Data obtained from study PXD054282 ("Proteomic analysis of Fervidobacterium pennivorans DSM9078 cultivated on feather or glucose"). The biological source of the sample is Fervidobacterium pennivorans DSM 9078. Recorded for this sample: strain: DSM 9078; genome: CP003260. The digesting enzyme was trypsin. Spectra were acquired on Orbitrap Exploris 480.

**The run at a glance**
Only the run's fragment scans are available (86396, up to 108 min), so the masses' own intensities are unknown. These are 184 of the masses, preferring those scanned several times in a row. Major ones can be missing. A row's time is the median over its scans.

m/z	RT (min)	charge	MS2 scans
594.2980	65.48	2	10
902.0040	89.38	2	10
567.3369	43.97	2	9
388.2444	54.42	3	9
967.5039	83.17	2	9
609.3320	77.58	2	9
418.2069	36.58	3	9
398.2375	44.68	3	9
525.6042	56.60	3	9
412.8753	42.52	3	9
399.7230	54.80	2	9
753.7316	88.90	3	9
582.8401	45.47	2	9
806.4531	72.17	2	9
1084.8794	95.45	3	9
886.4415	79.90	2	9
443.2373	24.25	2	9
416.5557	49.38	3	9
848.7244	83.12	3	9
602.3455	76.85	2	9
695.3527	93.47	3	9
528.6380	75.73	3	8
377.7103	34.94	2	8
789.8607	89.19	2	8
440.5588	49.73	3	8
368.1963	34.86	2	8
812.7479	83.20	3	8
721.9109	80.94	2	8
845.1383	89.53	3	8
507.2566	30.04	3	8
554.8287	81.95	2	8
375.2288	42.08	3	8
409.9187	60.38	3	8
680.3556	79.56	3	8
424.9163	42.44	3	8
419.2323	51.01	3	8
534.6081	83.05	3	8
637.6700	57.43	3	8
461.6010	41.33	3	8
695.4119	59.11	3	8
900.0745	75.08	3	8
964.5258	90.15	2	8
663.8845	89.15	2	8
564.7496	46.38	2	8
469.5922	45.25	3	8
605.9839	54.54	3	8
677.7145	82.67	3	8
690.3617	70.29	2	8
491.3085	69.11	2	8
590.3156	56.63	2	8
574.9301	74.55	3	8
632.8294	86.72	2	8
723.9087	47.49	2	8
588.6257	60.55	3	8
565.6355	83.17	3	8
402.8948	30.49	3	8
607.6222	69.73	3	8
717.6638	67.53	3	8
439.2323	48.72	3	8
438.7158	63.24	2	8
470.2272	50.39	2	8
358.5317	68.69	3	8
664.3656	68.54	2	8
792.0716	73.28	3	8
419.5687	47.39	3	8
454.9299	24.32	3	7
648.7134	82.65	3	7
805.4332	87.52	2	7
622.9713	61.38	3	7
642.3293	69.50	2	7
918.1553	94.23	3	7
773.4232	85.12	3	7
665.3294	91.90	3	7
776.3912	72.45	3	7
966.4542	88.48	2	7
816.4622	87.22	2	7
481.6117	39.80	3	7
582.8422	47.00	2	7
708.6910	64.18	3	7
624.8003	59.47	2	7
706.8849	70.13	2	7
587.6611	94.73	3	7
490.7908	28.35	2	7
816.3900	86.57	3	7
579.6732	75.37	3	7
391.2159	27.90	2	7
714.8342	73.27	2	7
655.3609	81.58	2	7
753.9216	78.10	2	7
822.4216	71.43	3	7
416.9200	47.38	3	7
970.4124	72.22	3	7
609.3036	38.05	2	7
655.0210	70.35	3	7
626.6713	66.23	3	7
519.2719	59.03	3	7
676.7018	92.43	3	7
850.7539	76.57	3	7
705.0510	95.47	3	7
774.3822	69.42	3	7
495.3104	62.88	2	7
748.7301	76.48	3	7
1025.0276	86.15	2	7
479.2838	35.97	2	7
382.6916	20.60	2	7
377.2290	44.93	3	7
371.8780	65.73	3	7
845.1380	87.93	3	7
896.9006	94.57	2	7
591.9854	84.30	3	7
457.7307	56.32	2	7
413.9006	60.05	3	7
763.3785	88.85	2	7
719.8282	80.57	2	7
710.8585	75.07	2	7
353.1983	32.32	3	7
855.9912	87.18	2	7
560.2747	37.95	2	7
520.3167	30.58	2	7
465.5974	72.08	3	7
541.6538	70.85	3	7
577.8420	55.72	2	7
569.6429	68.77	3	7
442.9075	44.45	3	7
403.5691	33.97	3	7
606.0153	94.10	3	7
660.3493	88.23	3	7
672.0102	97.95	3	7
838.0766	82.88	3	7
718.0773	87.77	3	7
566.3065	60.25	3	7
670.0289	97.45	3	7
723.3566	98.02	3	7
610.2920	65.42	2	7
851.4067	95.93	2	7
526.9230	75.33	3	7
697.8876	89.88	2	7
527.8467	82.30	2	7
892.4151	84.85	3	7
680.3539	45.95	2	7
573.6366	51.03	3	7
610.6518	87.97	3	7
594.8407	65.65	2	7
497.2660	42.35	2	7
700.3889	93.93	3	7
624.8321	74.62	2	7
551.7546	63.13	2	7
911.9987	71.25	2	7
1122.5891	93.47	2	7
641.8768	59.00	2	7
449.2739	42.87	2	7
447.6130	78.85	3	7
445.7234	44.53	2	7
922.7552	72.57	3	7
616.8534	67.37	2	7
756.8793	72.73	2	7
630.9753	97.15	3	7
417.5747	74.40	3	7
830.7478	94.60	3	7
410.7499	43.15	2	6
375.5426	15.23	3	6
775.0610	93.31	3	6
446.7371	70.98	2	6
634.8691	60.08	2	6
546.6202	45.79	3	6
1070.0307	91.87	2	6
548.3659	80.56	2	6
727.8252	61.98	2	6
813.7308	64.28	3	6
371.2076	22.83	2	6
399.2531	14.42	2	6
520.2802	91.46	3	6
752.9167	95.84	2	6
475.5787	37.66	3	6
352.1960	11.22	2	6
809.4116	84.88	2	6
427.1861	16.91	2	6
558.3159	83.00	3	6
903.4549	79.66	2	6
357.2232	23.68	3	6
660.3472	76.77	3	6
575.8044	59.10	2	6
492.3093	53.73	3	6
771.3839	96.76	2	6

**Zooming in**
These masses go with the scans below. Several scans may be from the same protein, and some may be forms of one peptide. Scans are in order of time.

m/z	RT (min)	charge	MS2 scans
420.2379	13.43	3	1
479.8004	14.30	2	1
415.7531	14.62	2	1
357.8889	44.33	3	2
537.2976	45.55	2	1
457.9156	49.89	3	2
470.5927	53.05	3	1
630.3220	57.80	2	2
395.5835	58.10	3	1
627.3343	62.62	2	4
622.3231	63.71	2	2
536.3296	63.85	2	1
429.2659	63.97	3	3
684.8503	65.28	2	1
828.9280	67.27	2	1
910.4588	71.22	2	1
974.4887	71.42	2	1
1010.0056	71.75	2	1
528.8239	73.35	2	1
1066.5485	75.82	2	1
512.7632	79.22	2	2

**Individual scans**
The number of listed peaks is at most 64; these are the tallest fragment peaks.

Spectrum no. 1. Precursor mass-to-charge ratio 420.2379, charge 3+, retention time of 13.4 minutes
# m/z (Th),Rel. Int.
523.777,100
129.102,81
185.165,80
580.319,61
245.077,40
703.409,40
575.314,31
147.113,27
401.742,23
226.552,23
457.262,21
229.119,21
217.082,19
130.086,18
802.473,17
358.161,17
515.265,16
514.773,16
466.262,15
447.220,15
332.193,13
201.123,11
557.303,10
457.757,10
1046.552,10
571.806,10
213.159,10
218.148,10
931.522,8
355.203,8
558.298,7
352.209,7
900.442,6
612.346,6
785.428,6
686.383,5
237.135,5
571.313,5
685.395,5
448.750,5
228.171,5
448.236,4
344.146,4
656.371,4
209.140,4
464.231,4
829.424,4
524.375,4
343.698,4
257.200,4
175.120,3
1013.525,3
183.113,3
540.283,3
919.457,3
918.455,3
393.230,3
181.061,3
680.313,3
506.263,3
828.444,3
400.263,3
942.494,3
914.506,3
Marked peaks: 147.113 (y1); 218.148 (y2); 332.193 (y3); 447.220 (y4); 575.314 (y5); 703.409 (y6); 352.209 (y6++); 802.473 (y7); 401.742 (y7++); 931.522 (y8); 466.262 (y8++); 1046.552 (y9); 523.777 (y9++); 580.319 (y10++); 213.159 (b2); 129.102 (y1-H2O); 130.086 (y1-NH3); 201.123 (y2-NH3); 557.303 (y5-H2O); 685.395 (y6-H2O); 686.383 (y6-NH3); 343.698 (y6-NH3++); 393.230 (y7-NH3++); 457.262 (y8-H2O++); 514.773 (y9-H2O++); 515.265 (y9-NH3++); 571.313 (y10-H2O++); 571.806 (y10-NH3++); 185.165 (a2); 217.082 (internal DE-CO); 228.171 (internal VK); 229.119 (internal ID); 245.077 (internal DE); 344.146 (internal DEV); 358.161 (internal IDE)
Top candidate: VIDEVKKDNAK - 99%

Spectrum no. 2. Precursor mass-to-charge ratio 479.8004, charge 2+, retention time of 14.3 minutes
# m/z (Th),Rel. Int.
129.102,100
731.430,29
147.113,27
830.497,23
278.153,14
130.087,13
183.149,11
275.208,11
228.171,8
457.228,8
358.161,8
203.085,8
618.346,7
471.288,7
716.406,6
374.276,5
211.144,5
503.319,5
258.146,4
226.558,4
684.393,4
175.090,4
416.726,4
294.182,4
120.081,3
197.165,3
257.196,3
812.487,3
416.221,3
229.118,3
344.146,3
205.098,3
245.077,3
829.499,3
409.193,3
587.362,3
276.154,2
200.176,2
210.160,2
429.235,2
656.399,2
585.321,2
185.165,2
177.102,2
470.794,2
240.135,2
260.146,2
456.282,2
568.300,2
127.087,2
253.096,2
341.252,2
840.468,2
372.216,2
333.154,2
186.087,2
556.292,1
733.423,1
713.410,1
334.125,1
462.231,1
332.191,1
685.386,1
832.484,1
Marked peaks: 147.113 (y1); 275.208 (y2); 374.276 (y3); 503.319 (y4); 618.346 (y5); 731.430 (y6); 830.497 (y7); 228.171 (b2); 341.252 (b3); 456.282 (b4); 585.321 (b5); 684.393 (b6); 812.487 (b7); 129.102 (y1-H2O); 130.087 (y1-NH3); 257.196 (y2-H2O); 210.160 (b2-H2O); 211.144 (b2-NH3); 568.300 (b5-NH3); 200.176 (a2); 656.399 (a6); 470.794 (p-H2O++); 471.288 (p-NH3++); 229.118 (internal ID); 245.077 (internal DE); 344.146 (internal DEV); 358.161 (internal IDE); 457.228 (internal VIDE)
Top candidate: KVIDEVKK - 99%

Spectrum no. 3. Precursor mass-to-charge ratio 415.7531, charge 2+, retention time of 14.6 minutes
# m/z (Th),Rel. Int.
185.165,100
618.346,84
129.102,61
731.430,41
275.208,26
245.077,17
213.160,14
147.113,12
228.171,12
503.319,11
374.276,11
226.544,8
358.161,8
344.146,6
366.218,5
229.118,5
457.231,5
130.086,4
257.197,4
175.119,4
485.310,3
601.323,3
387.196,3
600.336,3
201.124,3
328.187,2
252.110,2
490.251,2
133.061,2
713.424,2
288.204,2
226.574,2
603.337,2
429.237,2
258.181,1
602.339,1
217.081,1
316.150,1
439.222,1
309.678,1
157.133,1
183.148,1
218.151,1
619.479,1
Compared with scan 2, the neutral mass is about 128.09 Da lighter. Recurring here: that scan's y1, y2, y3, y4, y5 and y6. Moved by the same mass: that scan's b3 to 213.160 (b2 here), b4 to 328.187 (b3 here), b5 to 457.231 (b4 here).
Marked peaks: 147.113 (y1); 275.208 (y2); 374.276 (y3); 503.319 (y4); 618.346 (y5); 309.678 (y5++); 731.430 (y6); 366.218 (y6++); 213.160 (b2); 328.187 (b3); 457.231 (b4); 129.102 (y1-H2O); 130.086 (y1-NH3); 257.197 (y2-H2O); 258.181 (y2-NH3); 485.310 (y4-H2O); 600.336 (y5-H2O); 601.323 (y5-NH3); 713.424 (y6-H2O); 439.222 (b4-H2O); 185.165 (a2); 429.237 (a4); 201.124 (internal ID-CO); 217.081 (internal DE-CO); 228.171 (internal VK); 229.118 (internal ID); 245.077 (internal DE); 344.146 (internal DEV); 358.161 (internal IDE)
Top candidate: VIDEVKK - 99%

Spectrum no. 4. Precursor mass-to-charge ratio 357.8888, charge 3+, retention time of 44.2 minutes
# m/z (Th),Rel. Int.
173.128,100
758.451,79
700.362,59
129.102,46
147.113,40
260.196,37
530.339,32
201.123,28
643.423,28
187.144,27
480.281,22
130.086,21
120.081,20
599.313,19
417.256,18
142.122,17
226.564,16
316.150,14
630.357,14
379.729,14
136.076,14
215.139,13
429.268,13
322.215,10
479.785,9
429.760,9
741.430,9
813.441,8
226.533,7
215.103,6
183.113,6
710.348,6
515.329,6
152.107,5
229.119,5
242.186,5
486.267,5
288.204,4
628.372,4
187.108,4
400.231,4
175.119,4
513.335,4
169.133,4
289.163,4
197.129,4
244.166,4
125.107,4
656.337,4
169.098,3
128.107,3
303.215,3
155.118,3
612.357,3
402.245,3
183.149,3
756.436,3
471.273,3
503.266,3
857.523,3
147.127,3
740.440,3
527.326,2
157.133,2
Marked peaks: 147.113 (y1); 303.215 (y2); 417.256 (y3); 530.339 (y4); 643.423 (y5); 322.215 (y5++); 758.451 (y6); 379.729 (y6++); 857.523 (y7); 429.268 (y7++); 479.785 (y8++); 215.139 (b2); 129.102 (y1-H2O); 130.086 (y1-NH3); 400.231 (y3-NH3); 740.440 (y6-H2O); 741.430 (y6-NH3); 471.273 (y8-NH3++); 197.129 (b2-H2O); 187.144 (a2); 316.150 (internal TVD)
Top candidate: ITVDLLNRK - 99%

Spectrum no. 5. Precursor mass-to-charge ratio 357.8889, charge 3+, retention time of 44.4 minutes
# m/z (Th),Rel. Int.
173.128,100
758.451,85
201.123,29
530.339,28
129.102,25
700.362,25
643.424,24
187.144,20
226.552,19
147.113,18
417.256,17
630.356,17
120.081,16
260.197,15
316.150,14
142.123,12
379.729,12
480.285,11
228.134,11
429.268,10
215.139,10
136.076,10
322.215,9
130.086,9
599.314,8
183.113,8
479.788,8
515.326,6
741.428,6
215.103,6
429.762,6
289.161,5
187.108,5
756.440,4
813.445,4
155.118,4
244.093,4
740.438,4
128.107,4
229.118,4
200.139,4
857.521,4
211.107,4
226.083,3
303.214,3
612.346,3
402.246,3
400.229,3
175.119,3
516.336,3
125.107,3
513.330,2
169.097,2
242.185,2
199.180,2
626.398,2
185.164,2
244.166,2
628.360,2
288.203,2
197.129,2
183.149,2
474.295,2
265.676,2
Same precursor as scan 4 and at about the same time. Shared peaks include that scan's y4, y5, y5++, y6, y6++, y7, y7++ and y8++.
Marked peaks: 147.113 (y1); 303.214 (y2); 417.256 (y3); 530.339 (y4); 265.676 (y4++); 643.424 (y5); 322.215 (y5++); 758.451 (y6); 379.729 (y6++); 857.521 (y7); 429.268 (y7++); 479.788 (y8++); 215.139 (b2); 129.102 (y1-H2O); 130.086 (y1-NH3); 400.229 (y3-NH3); 626.398 (y5-NH3); 740.438 (y6-H2O); 741.428 (y6-NH3); 197.129 (b2-H2O); 187.144 (a2); 316.150 (internal TVD)
Top candidate: ITVDLLNRK - 99%

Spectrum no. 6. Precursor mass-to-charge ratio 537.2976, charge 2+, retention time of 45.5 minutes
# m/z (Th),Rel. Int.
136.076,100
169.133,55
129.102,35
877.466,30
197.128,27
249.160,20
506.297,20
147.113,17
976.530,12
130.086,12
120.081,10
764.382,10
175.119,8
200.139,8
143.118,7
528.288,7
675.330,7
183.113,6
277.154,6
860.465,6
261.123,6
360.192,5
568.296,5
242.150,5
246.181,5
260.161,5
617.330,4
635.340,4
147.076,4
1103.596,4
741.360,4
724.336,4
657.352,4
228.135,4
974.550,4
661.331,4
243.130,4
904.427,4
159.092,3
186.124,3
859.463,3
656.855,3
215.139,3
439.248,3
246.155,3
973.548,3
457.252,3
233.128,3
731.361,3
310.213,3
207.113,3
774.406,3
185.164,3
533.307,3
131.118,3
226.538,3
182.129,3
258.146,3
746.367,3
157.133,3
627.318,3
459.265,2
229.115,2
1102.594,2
Marked peaks: 147.113 (y1); 246.181 (y2); 506.297 (y4); 635.340 (y5); 764.382 (y6); 877.466 (y7); 976.530 (y8); 197.128 (b2); 310.213 (b3); 568.296 (b5); 129.102 (y1-H2O); 130.086 (y1-NH3); 617.330 (y5-H2O); 746.367 (y6-H2O); 859.463 (y7-H2O); 169.133 (a2); 528.288 (p-H2O++); 233.128 (internal PY-CO); 261.123 (internal PY); 360.192 (internal PYV); 136.076 (Y immonium)
Top candidate: PVIEEPYVK - 99%

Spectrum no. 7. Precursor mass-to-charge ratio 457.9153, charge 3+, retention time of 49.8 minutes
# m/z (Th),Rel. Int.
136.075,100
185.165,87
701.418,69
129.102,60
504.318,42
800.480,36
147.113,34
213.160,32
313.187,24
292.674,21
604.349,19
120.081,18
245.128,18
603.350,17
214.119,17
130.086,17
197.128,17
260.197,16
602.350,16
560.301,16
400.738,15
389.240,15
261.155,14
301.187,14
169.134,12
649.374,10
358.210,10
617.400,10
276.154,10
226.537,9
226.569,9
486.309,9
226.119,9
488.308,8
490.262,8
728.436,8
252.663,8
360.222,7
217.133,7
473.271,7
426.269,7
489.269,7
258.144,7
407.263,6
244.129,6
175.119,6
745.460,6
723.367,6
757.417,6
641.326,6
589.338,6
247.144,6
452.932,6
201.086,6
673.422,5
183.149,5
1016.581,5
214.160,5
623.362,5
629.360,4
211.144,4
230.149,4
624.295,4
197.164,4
Marked peaks: 147.113 (y1); 261.155 (y2); 360.222 (y3); 489.269 (y4); 560.301 (y5); 723.367 (y6); 486.309 (b4); 649.374 (b5); 129.102 (y1-H2O); 130.086 (y1-NH3); 244.129 (y2-NH3); 136.075 (Y immonium)
Top candidate: KLMLYYAEVNK - 99%
Likely co-fragmented peptide: KTKDGVQLPFLK [z=3] - 230.149 (b2); 260.197 (y2); 407.263 (y3); 473.271 (b4); 504.318 (y4); 617.400 (y5); 629.360 (b6); 745.460 (y6); 757.417 (b7); 1016.581 (y9)

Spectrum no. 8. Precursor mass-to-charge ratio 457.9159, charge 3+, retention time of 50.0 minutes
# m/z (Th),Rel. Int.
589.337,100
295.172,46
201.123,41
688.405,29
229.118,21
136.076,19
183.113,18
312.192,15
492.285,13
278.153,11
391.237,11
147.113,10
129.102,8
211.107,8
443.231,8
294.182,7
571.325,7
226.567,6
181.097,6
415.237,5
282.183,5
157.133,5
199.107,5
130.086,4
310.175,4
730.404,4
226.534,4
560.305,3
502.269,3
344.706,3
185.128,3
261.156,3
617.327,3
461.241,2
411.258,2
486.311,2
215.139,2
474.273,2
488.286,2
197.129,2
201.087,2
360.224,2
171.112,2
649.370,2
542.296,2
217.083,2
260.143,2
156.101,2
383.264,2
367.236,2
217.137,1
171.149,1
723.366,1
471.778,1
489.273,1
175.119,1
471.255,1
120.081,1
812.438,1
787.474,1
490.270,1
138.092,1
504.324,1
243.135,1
Same neutral mass and time as scan 7, whose b4, b5, y2, y3, y4, y5 and y6 are here too. So this is probably the same peptide, although on its own this scan gives no match.
Marked peaks: none made
Top candidate: unknown

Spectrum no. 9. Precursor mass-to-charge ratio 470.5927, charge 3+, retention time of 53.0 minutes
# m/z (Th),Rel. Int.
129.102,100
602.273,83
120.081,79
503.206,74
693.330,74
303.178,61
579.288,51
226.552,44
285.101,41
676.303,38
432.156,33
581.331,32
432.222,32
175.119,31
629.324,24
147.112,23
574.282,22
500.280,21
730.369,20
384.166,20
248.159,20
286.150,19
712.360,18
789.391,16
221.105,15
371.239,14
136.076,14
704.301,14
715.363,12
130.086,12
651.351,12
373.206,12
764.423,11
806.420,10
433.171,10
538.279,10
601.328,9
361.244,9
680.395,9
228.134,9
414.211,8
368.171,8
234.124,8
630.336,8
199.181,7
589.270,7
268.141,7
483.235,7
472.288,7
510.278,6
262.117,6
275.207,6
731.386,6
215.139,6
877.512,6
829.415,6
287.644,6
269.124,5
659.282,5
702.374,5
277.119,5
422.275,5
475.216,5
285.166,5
Marked peaks: 147.112 (y1); 248.159 (y2); 361.244 (y3); 581.331 (y5); 680.395 (y6); 371.239 (b3); 500.280 (b4); 629.324 (b5); 730.369 (b6); 129.102 (y1-H2O); 130.086 (y1-NH3); 764.423 (y7-NH3); 712.360 (b6-H2O); 472.288 (a4); 601.328 (a5); 702.374 (a6); 136.076 (Y immonium)
Top candidate: RTLEETVGYLTK - 99%
Likely co-fragmented peptide: M[Oxidation]HFAVINFEQR [z=3] - 175.119 (y1); 285.101 (b2); 303.178 (y2); 432.222 (y3); 503.206 (b4); 579.288 (y4); 602.273 (b5); 693.330 (y5)

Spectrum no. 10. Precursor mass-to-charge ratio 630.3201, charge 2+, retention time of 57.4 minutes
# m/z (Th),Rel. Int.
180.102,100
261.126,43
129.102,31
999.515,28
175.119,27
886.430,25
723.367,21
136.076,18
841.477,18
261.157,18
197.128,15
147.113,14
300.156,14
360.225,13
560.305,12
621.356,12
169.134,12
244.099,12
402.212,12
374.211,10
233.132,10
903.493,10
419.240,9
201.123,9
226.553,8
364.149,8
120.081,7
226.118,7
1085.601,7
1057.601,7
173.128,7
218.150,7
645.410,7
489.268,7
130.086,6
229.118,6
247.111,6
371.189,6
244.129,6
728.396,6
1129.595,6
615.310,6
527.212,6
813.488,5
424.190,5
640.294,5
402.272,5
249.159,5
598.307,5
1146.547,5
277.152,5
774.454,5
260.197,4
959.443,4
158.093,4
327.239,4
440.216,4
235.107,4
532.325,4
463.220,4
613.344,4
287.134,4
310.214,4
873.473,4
Against scan 7, the neutral mass is about 112.10 Da lighter. Shared peaks include that scan's y1, y2, y3, y4, y5 and y6. Moved by the same mass: scan 7's b4 to 374.211 (b3 here).
Marked peaks: 147.113 (y1); 261.157 (y2); 360.225 (y3); 489.268 (y4); 560.305 (y5); 723.367 (y6); 886.430 (y7); 999.515 (y8); 1146.547 (y9); 261.126 (b2); 374.211 (b3); 129.102 (y1-H2O); 130.086 (y1-NH3); 244.129 (y2-NH3); 197.128 (b2-CH4SO); 310.214 (b3-CH4SO); 233.132 (a2); 300.156 (internal AEV); 364.149 (internal YAE); 424.190 (internal M[Oxidation]LY); 440.216 (internal LYY); 463.220 (internal YAEV); 527.212 (internal YYAE); 136.076 (Y immonium)
Top candidate: LM[Oxidation]LYYAEVNK - 99%

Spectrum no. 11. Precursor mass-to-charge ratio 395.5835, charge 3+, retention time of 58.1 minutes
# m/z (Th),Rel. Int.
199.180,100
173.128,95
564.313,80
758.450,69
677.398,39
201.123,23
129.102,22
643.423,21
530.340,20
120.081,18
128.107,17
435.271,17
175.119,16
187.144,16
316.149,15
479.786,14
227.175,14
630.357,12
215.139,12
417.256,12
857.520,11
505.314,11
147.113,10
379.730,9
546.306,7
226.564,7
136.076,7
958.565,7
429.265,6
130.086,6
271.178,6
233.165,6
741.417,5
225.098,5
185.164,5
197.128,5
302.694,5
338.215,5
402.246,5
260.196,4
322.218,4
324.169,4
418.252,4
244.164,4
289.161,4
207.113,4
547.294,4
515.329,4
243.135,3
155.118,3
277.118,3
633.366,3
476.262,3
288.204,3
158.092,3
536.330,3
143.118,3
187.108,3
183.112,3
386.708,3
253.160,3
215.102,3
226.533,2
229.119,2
Against scan 5, the neutral mass is about 113.08 Da heavier. Recurring here: scan 5's y4, y5, y5++, y6, y6++, y7, y7++ and y8++.
Marked peaks: 147.113 (y1); 417.256 (y3); 530.340 (y4); 643.423 (y5); 322.218 (y5++); 758.450 (y6); 379.730 (y6++); 857.520 (y7); 429.265 (y7++); 958.565 (y8); 479.786 (y8++); 536.330 (y9++); 227.175 (b2); 129.102 (y1-H2O); 130.086 (y1-NH3); 741.417 (y6-NH3); 199.180 (a2); 316.149 (internal TVD)
Top candidate: LITVDLLNRK - 99%

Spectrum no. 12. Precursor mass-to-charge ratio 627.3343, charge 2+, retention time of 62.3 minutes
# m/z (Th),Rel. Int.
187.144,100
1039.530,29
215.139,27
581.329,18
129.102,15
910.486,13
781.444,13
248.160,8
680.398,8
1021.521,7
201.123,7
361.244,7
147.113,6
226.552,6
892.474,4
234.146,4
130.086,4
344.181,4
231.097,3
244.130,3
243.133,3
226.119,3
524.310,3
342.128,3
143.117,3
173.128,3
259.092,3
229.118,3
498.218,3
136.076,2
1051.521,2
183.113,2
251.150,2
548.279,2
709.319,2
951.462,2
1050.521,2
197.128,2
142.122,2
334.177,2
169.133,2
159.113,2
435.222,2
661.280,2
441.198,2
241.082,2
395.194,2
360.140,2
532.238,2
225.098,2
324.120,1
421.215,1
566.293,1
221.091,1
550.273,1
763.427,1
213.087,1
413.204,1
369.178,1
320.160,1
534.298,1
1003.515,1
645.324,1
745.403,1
Relative to scan 9, this peptide measures about 156.10 Da lighter. Shared peaks include that scan's y1, y2, y3, y5 and y6. Shifted by that mass: scan 9's b3 to 215.139 (b2 here), b4 to 344.181 (b3 here).
Marked peaks: 147.113 (y1); 248.160 (y2); 361.244 (y3); 524.310 (y4); 581.329 (y5); 680.398 (y6); 781.444 (y7); 910.486 (y8); 1039.530 (y9); 215.139 (b2); 344.181 (b3); 129.102 (y1-H2O); 130.086 (y1-NH3); 763.427 (y7-H2O); 892.474 (y8-H2O); 1021.521 (y9-H2O); 197.128 (b2-H2O); 187.144 (a2); 173.128 (internal TV-CO); 183.113 (internal TV-H2O); 201.123 (internal TV); 213.087 (internal ET-H2O); 221.091 (internal GY); 231.097 (internal ET); 241.082 (internal EE-H2O); 243.133 (internal LE); 259.092 (internal EE); 320.160 (internal VGY); 334.177 (internal GYL); 342.128 (internal EET-H2O); 360.140 (internal EET); 435.222 (internal GYLT); 136.076 (Y immonium)
Top candidate: TLEETVGYLTK - 99%

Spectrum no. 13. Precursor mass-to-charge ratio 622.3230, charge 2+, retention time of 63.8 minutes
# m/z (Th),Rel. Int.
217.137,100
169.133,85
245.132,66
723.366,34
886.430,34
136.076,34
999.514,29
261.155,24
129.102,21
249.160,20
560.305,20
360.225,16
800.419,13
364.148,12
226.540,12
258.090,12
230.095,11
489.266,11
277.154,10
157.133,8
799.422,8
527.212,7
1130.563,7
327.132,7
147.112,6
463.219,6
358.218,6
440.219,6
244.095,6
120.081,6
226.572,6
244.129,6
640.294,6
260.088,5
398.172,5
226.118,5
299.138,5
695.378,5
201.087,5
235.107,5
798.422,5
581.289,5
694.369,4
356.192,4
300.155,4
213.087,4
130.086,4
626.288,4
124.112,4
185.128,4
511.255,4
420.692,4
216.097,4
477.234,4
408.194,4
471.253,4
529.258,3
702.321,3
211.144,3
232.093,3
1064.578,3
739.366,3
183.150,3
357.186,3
Against scan 10, the neutral mass is about 15.99 Da lighter. The peaks in common include that scan's y1, y2, y3, y4, y5, y6, y7 and y8. Moved by the same mass: scan 10's b2 to 245.132, b3 to 358.218, y9 to 1130.563.
Marked peaks: 147.112 (y1); 261.155 (y2); 360.225 (y3); 489.266 (y4); 560.305 (y5); 723.366 (y6); 886.430 (y7); 999.514 (y8); 1130.563 (y9); 245.132 (b2); 358.218 (b3); 129.102 (y1-H2O); 130.086 (y1-NH3); 244.129 (y2-NH3); 471.253 (y4-H2O); 217.137 (a2); 201.087 (internal AE); 235.107 (internal YA); 249.160 (internal LY-CO); 277.154 (internal LY); 299.138 (internal YY-CO); 300.155 (internal AEV); 327.132 (internal YY); 364.148 (internal YAE); 398.172 (internal YYA); 408.194 (internal MLY); 440.219 (internal LYY); 463.219 (internal YAEV); 511.255 (internal LYYA); 527.212 (internal YYAE); 136.076 (Y immonium)
Top candidate: LMLYYAEVNK - 99%

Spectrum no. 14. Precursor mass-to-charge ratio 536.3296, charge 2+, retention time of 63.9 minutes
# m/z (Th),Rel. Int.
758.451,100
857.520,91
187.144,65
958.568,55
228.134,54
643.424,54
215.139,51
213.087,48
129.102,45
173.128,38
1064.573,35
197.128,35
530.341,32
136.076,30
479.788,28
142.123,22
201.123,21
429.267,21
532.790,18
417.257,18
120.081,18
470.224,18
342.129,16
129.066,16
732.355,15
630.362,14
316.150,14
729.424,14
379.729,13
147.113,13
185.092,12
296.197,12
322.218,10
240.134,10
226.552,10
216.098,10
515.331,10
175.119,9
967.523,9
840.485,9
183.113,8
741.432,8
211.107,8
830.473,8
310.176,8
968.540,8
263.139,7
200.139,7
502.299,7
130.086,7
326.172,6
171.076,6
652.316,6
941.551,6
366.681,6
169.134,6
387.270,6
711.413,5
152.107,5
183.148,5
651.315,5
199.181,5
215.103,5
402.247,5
The same neutral mass as scan 4, in a different charge state, but 20 min later. Recurring here: scan 4's y4, y5, y5++, y6, y6++, y7, y7++ and y8++.
Marked peaks: 147.113 (y1); 417.257 (y3); 530.341 (y4); 643.424 (y5); 322.218 (y5++); 758.451 (y6); 379.729 (y6++); 857.520 (y7); 429.267 (y7++); 958.568 (y8); 479.788 (y8++); 215.139 (b2); 129.102 (y1-H2O); 130.086 (y1-NH3); 741.432 (y6-NH3); 197.128 (b2-H2O); 296.197 (b3-H2O); 187.144 (a2); 173.128 (internal TV-CO); 183.113 (internal TV-H2O); 200.139 (internal LN-CO); 201.123 (internal TV); 215.103 (internal VD); 228.134 (internal LN); 316.150 (internal TVD)
Top candidate: ITVDLLNRK - 99%

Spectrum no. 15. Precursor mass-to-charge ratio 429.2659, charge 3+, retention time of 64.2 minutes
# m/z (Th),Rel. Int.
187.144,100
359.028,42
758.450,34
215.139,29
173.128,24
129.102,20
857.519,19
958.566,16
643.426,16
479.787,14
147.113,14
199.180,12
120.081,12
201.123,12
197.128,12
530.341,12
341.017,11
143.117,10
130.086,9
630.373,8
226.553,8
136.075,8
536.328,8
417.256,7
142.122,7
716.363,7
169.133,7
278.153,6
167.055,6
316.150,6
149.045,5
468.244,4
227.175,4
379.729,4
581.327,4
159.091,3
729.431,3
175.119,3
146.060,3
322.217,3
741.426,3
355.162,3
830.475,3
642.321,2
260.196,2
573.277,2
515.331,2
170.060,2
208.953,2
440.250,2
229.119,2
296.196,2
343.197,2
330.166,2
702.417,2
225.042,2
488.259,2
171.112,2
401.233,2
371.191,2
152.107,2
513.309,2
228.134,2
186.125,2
Relative to scan 11, this peptide measures about 101.05 Da heavier. Recurring here: that scan's y5, y5++, y6, y6++, y7, y8, y8++ and y9++.
Marked peaks: 147.113 (y1); 417.256 (y3); 530.341 (y4); 643.426 (y5); 322.217 (y5++); 758.450 (y6); 379.729 (y6++); 857.519 (y7); 958.566 (y8); 479.787 (y8++); 536.328 (y9++); 215.139 (b2); 129.102 (y1-H2O); 130.086 (y1-NH3); 513.309 (y4-NH3); 741.426 (y6-NH3); 197.128 (b2-H2O); 187.144 (a2); 173.128 (internal TV-CO); 199.180 (internal LI-CO); 201.123 (internal TV); 227.175 (internal LI); 228.134 (internal LN); 229.119 (internal DL); 316.150 (internal TVD)
Top candidate: TLITVDLLNRK - 99%

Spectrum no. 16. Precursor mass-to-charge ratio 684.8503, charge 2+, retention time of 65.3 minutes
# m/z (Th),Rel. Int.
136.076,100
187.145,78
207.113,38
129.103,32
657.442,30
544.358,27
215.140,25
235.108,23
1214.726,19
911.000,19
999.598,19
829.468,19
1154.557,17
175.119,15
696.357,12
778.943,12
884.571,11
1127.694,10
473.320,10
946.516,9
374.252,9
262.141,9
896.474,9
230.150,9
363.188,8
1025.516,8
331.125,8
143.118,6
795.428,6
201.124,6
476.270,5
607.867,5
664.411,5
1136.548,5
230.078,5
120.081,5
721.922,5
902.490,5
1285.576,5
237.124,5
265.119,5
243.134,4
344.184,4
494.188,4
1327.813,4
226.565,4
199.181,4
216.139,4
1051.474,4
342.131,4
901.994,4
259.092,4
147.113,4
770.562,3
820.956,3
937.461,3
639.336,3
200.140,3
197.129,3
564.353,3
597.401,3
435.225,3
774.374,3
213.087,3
Compared with scan 12, the neutral mass is about 115.03 Da heavier. The peaks in common include that scan's b2 and b3. Moved by the same mass: that scan's y1 to 262.141 (y2 here), y2 to 363.188 (y3 here), y3 to 476.270 (y4 here), y4 to 639.336 (y5 here), y5 to 696.357 (y6 here).
Marked peaks: 262.141 (y2); 363.188 (y3); 476.270 (y4); 639.336 (y5); 696.357 (y6); 795.428 (y7); 896.474 (y8); 1025.516 (y9); 1154.557 (y10); 215.140 (b2); 344.184 (b3); 1136.548 (y10-H2O); 197.129 (b2-H2O); 187.145 (a2); 435.225 (internal GYLT); 136.076 (Y immonium)
Top candidate: TLEETVGYLTKD - 99%

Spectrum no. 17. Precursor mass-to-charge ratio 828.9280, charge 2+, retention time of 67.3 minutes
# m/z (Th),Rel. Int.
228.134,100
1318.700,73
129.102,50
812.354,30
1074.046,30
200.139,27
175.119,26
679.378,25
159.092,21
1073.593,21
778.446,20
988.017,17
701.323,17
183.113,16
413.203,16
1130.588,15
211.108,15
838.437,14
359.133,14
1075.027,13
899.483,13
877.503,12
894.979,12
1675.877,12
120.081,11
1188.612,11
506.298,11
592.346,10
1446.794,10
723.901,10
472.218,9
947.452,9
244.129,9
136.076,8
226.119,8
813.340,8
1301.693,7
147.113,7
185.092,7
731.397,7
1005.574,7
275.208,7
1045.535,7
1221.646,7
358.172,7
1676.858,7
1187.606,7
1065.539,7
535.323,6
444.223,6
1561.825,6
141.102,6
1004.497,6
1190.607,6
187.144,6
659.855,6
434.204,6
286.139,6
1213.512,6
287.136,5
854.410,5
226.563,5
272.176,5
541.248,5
Marked peaks: 147.113 (y1); 506.298 (y4); 1073.593 (y9); 1188.612 (y10); 1301.693 (y11); 129.102 (y1-H2O); 1004.497 (b10-H2O); 136.076 (Y immonium)
Top candidate: GNPSLDPVIEEPYVK - 85%

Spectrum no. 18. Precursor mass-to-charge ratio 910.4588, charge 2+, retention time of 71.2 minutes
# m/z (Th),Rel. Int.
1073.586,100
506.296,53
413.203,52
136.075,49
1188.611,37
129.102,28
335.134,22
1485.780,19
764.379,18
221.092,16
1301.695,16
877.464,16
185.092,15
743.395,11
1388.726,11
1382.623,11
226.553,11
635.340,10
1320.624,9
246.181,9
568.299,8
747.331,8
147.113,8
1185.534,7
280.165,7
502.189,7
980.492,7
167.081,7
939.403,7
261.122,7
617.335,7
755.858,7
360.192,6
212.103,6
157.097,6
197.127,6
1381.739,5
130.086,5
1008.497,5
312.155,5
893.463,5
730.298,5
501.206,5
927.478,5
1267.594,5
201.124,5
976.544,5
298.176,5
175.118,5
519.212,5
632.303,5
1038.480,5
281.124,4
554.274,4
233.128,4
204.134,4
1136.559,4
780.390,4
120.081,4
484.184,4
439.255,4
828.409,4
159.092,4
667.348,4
Compared with scan 17, this peptide measures about 163.06 Da heavier. Shared peaks include scan 17's y1, y4, y9, y10 and y11.
Marked peaks: 147.113 (y1); 246.181 (y2); 506.296 (y4); 635.340 (y5); 764.379 (y6); 877.464 (y7); 1073.586 (y9); 1188.611 (y10); 1301.695 (y11); 1388.726 (y12); 1485.780 (y13); 743.395 (y13++); 221.092 (b2); 335.134 (b3); 632.303 (b6); 747.331 (b7); 129.102 (y1-H2O); 130.086 (y1-NH3); 501.206 (b5-H2O); 502.189 (b5-NH3); 730.298 (b7-NH3); 157.097 (internal PS-CO); 167.081 (internal PS-H2O); 185.092 (internal PS); 197.127 (internal PV); 201.124 (internal SL); 212.103 (internal NP); 233.128 (internal PY-CO); 261.122 (internal PY); 280.165 (internal PSL-H2O); 298.176 (internal PSL); 312.155 (internal DPV); 360.192 (internal PYV); 413.203 (internal PSLD); 439.255 (internal PVIE); 568.299 (internal PVIEE); 136.075 (Y immonium)
Top candidate: YGNPSLDPVIEEPYVK - 99%

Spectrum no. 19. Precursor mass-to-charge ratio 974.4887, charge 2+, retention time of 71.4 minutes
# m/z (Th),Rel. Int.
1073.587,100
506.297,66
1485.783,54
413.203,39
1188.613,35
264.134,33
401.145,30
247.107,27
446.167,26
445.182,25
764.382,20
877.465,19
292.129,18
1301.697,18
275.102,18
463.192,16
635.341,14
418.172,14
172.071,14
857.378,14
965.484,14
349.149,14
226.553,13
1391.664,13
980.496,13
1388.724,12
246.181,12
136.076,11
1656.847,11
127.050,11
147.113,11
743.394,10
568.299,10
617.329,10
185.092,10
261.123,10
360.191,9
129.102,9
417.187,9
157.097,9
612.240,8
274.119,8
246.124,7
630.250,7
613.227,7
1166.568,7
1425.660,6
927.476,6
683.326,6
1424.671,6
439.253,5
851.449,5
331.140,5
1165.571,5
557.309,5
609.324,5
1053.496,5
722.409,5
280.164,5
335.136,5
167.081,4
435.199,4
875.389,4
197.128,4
Compared with scan 18, this peptide measures about 128.06 Da heavier. Recurring here: scan 18's y6, y7, y9, y10, y11, y12, y13 and y13++. Moved by the same mass: that scan's b2 to 349.149 (b3 here), b3 to 463.192 (b4 here), b7 to 875.389 (b8 here).
Marked peaks: 147.113 (y1); 246.181 (y2); 506.297 (y4); 635.341 (y5); 764.382 (y6); 877.465 (y7); 1073.587 (y9); 1188.613 (y10); 1301.697 (y11); 1388.724 (y12); 1485.783 (y13); 743.394 (y13++); 1656.847 (y15); 292.129 (b2); 349.149 (b3); 463.192 (b4); 875.389 (b8); 129.102 (y1-H2O); 617.329 (y5-H2O); 274.119 (b2-H2O); 275.102 (b2-NH3); 331.140 (b3-H2O); 445.182 (b4-H2O); 446.167 (b4-NH3); 630.250 (b6-NH3); 857.378 (b8-H2O); 1053.496 (b10-H2O); 1424.671 (b13-H2O); 1425.660 (b13-NH3); 264.134 (a2); 435.199 (a4); 965.484 (p-H2O++); 157.097 (internal PS-CO); 167.081 (internal PS-H2O); 172.071 (internal GN); 185.092 (internal PS); 197.128 (internal PV); 261.123 (internal PY); 335.136 (internal YGN); 360.191 (internal PYV); 413.203 (internal PSLD); 439.253 (internal PVIE); 568.299 (internal PVIEE); 609.324 (internal PSLDPV); 136.076 (Y immonium)
Top candidate: QYGNPSLDPVIEEPYVK - 99%

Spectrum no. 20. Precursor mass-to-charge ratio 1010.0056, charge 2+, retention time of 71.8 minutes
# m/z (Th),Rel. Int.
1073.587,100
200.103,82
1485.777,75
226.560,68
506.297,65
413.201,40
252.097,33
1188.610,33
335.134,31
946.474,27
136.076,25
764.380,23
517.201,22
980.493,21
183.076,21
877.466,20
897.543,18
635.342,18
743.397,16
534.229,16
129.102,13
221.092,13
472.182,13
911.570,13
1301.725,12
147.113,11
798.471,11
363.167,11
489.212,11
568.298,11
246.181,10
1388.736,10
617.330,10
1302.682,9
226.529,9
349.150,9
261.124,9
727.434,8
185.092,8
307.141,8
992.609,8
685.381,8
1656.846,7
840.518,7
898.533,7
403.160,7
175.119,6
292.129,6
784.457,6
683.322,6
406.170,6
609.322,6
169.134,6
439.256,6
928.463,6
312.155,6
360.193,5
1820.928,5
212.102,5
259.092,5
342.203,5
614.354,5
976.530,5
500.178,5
Relative to scan 19, this peptide measures about 71.03 Da heavier. The peaks in common include scan 19's y6, y7, y9, y10, y12, y13, y13++ and y15. Moved by the same mass: scan 19's b2 to 363.167 (b3 here), b4 to 534.229 (b5 here).
Marked peaks: 147.113 (y1); 246.181 (y2); 506.297 (y4); 635.342 (y5); 764.380 (y6); 877.466 (y7); 976.530 (y8); 1073.587 (y9); 1188.610 (y10); 1388.736 (y12); 1485.777 (y13); 743.397 (y13++); 1656.846 (y15); 200.103 (b2); 363.167 (b3); 534.229 (b5); 129.102 (y1-H2O); 617.330 (y5-H2O); 183.076 (b2-NH3); 403.160 (b4-NH3); 517.201 (b5-NH3); 185.092 (internal PS); 212.102 (internal NP); 221.092 (internal YG); 259.092 (internal EE); 261.124 (internal PY); 292.129 (internal QY); 312.155 (internal DPV); 335.134 (internal YGN); 342.203 (internal VIE); 349.150 (internal QYG); 360.193 (internal PYV); 413.201 (internal PSLD); 439.256 (internal PVIE); 568.298 (internal PVIEE); 609.322 (internal PSLDPV); 136.076 (Y immonium)
Top candidate: AQYGNPSLDPVIEEPYVK - 99%

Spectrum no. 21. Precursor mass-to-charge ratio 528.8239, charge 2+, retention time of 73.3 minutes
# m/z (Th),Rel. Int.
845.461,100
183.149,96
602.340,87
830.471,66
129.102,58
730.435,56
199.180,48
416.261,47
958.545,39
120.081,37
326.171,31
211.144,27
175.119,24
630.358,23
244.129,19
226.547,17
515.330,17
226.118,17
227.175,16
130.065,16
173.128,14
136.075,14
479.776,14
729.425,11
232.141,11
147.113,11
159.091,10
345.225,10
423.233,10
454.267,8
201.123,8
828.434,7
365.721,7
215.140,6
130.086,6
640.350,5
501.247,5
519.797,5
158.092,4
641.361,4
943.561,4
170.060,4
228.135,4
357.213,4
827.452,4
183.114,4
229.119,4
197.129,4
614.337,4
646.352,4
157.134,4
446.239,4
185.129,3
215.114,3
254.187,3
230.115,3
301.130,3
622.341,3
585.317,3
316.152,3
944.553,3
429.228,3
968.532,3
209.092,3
Compared with scan 11, the neutral mass is about 128.10 Da lighter. The peaks in common include scan 11's b2. Shifted by that mass: that scan's y5 to 515.330 (y4 here), y6 to 630.358 (y5 here), y7 to 729.425 (y6 here), y8 to 830.471 (y7 here).
Marked peaks: 175.119 (y1); 515.330 (y4); 630.358 (y5); 729.425 (y6); 830.471 (y7); 943.561 (y8); 227.175 (b2); 158.092 (y1-NH3); 199.180 (a2)
Top candidate: LITVDLLNR - 99%

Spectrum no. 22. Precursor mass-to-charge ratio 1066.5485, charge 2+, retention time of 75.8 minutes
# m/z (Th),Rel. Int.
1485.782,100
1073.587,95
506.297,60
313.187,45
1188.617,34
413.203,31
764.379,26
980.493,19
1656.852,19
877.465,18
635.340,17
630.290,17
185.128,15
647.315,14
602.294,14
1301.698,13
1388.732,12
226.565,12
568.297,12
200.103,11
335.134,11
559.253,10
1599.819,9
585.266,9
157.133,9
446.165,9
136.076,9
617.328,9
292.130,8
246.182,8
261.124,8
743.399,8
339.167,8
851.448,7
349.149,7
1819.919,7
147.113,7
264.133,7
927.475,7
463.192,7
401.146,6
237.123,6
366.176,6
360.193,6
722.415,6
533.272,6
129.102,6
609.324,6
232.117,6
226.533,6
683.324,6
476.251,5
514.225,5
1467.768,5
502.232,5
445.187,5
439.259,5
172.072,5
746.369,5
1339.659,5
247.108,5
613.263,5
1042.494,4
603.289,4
Relative to scan 20, this peptide measures about 113.09 Da heavier. The peaks in common include that scan's y6, y7, y9, y10, y12, y13, y13++ and y15. Moved by the same mass: scan 20's b2 to 313.187 (b3 here), b3 to 476.251 (b4 here), b5 to 647.315 (b6 here).
Marked peaks: 147.113 (y1); 246.182 (y2); 506.297 (y4); 635.340 (y5); 764.379 (y6); 877.465 (y7); 1073.587 (y9); 1188.617 (y10); 1301.698 (y11); 1388.732 (y12); 1485.782 (y13); 743.399 (y13++); 1599.819 (y14); 1656.852 (y15); 1819.919 (y16); 185.128 (b2); 313.187 (b3); 476.251 (b4); 533.272 (b5); 647.315 (b6); 129.102 (y1-H2O); 617.328 (y5-H2O); 746.369 (y6-H2O); 1467.768 (y13-H2O); 630.290 (b6-NH3); 157.133 (a2); 172.072 (internal GN); 200.103 (internal AQ); 261.124 (internal PY); 264.133 (internal QY-CO); 292.130 (internal QY); 335.134 (internal YGN); 349.149 (internal QYG); 360.193 (internal PYV); 413.203 (internal PSLD); 439.259 (internal PVIE); 463.192 (internal QYGN); 568.297 (internal PVIEE); 609.324 (internal PSLDPV); 136.076 (Y immonium)
Top candidate: LAQYGNPSLDPVIEEPYVK - 99%

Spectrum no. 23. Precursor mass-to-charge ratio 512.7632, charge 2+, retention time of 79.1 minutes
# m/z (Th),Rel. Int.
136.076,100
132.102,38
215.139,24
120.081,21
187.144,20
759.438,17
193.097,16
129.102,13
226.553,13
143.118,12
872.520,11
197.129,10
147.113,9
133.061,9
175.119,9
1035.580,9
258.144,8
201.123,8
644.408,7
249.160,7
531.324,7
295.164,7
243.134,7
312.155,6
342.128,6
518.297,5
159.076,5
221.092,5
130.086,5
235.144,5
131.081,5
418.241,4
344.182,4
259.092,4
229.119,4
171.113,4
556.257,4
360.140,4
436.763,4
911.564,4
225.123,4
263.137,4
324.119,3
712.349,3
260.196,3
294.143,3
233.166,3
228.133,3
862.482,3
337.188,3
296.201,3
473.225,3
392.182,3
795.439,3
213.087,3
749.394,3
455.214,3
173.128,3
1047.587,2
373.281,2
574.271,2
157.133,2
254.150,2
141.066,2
Against scan 12, the neutral mass is about 229.14 Da lighter. Shared peaks include that scan's b2 and b3. Shifted by that mass: scan 12's y3 to 132.102 (y1 here), y4 to 295.164 (y2 here).
Marked peaks: 132.102 (y1); 295.164 (y2); 215.139 (b2); 344.182 (b3); 473.225 (b4); 574.271 (b5); 197.129 (b2-H2O); 455.214 (b4-H2O); 556.257 (b5-H2O); 712.349 (b7-H2O); 187.144 (a2); 173.128 (internal TV-CO); 193.097 (internal GY-CO); 201.123 (internal TV); 221.092 (internal GY); 225.123 (internal LE-H2O); 243.134 (internal LE); 258.144 (internal TVG); 259.092 (internal EE); 342.128 (internal EET-H2O); 360.140 (internal EET); 136.076 (Y immonium)
Top candidate: TLEETVGYL - 99%

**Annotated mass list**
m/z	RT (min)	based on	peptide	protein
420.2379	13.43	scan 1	VIDEVKKDNAK	PpiC domain-containing protein (H9UDF2)
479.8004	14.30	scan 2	KVIDEVKK	PpiC domain-containing protein (H9UDF2)
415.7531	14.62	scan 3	VIDEVKK	PpiC domain-containing protein (H9UDF2)
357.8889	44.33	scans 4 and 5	ITVDLLNRK	PpiC domain-containing protein (H9UDF2)
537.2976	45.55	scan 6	PVIEEPYVK	PpiC domain-containing protein (H9UDF2)
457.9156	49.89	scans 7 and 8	KLMLYYAEVNK	PpiC domain-containing protein (H9UDF2)
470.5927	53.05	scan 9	RTLEETVGYLTK	PpiC domain-containing protein (H9UDF2)
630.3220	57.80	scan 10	LM[Oxidation]LYYAEVNK	PpiC domain-containing protein (H9UDF2)
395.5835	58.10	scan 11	LITVDLLNRK	PpiC domain-containing protein (H9UDF2)
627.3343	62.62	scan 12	TLEETVGYLTK	PpiC domain-containing protein (H9UDF2)
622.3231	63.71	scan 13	LMLYYAEVNK	PpiC domain-containing protein (H9UDF2)
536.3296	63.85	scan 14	ITVDLLNRK	PpiC domain-containing protein (H9UDF2)
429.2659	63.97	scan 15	TLITVDLLNRK	PpiC domain-containing protein (H9UDF2)
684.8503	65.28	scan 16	TLEETVGYLTKD	PpiC domain-containing protein (H9UDF2)
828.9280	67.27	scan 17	GNPSLDPVIEEPYVK	PpiC domain-containing protein (H9UDF2)
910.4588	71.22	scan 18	YGNPSLDPVIEEPYVK	PpiC domain-containing protein (H9UDF2)
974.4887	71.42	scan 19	QYGNPSLDPVIEEPYVK	PpiC domain-containing protein (H9UDF2)
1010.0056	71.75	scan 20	AQYGNPSLDPVIEEPYVK	PpiC domain-containing protein (H9UDF2)
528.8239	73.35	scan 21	LITVDLLNR	PpiC domain-containing protein (H9UDF2)
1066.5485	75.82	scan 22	LAQYGNPSLDPVIEEPYVK	PpiC domain-containing protein (H9UDF2)
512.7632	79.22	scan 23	TLEETVGYL	PpiC domain-containing protein (H9UDF2)

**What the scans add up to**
- Scans 1, 2, 3, 4, 5, 6, 7, 9, 10, 11, 12, 13, 14, 15, 16, 17, 18, 19, 20, 21, 22 and 23: 19 peptides of PpiC domain-containing protein (Ferpe_1476, H9UDF2). These scans cover residues 51-63, 87-126 and 140-151 of its 571 residues.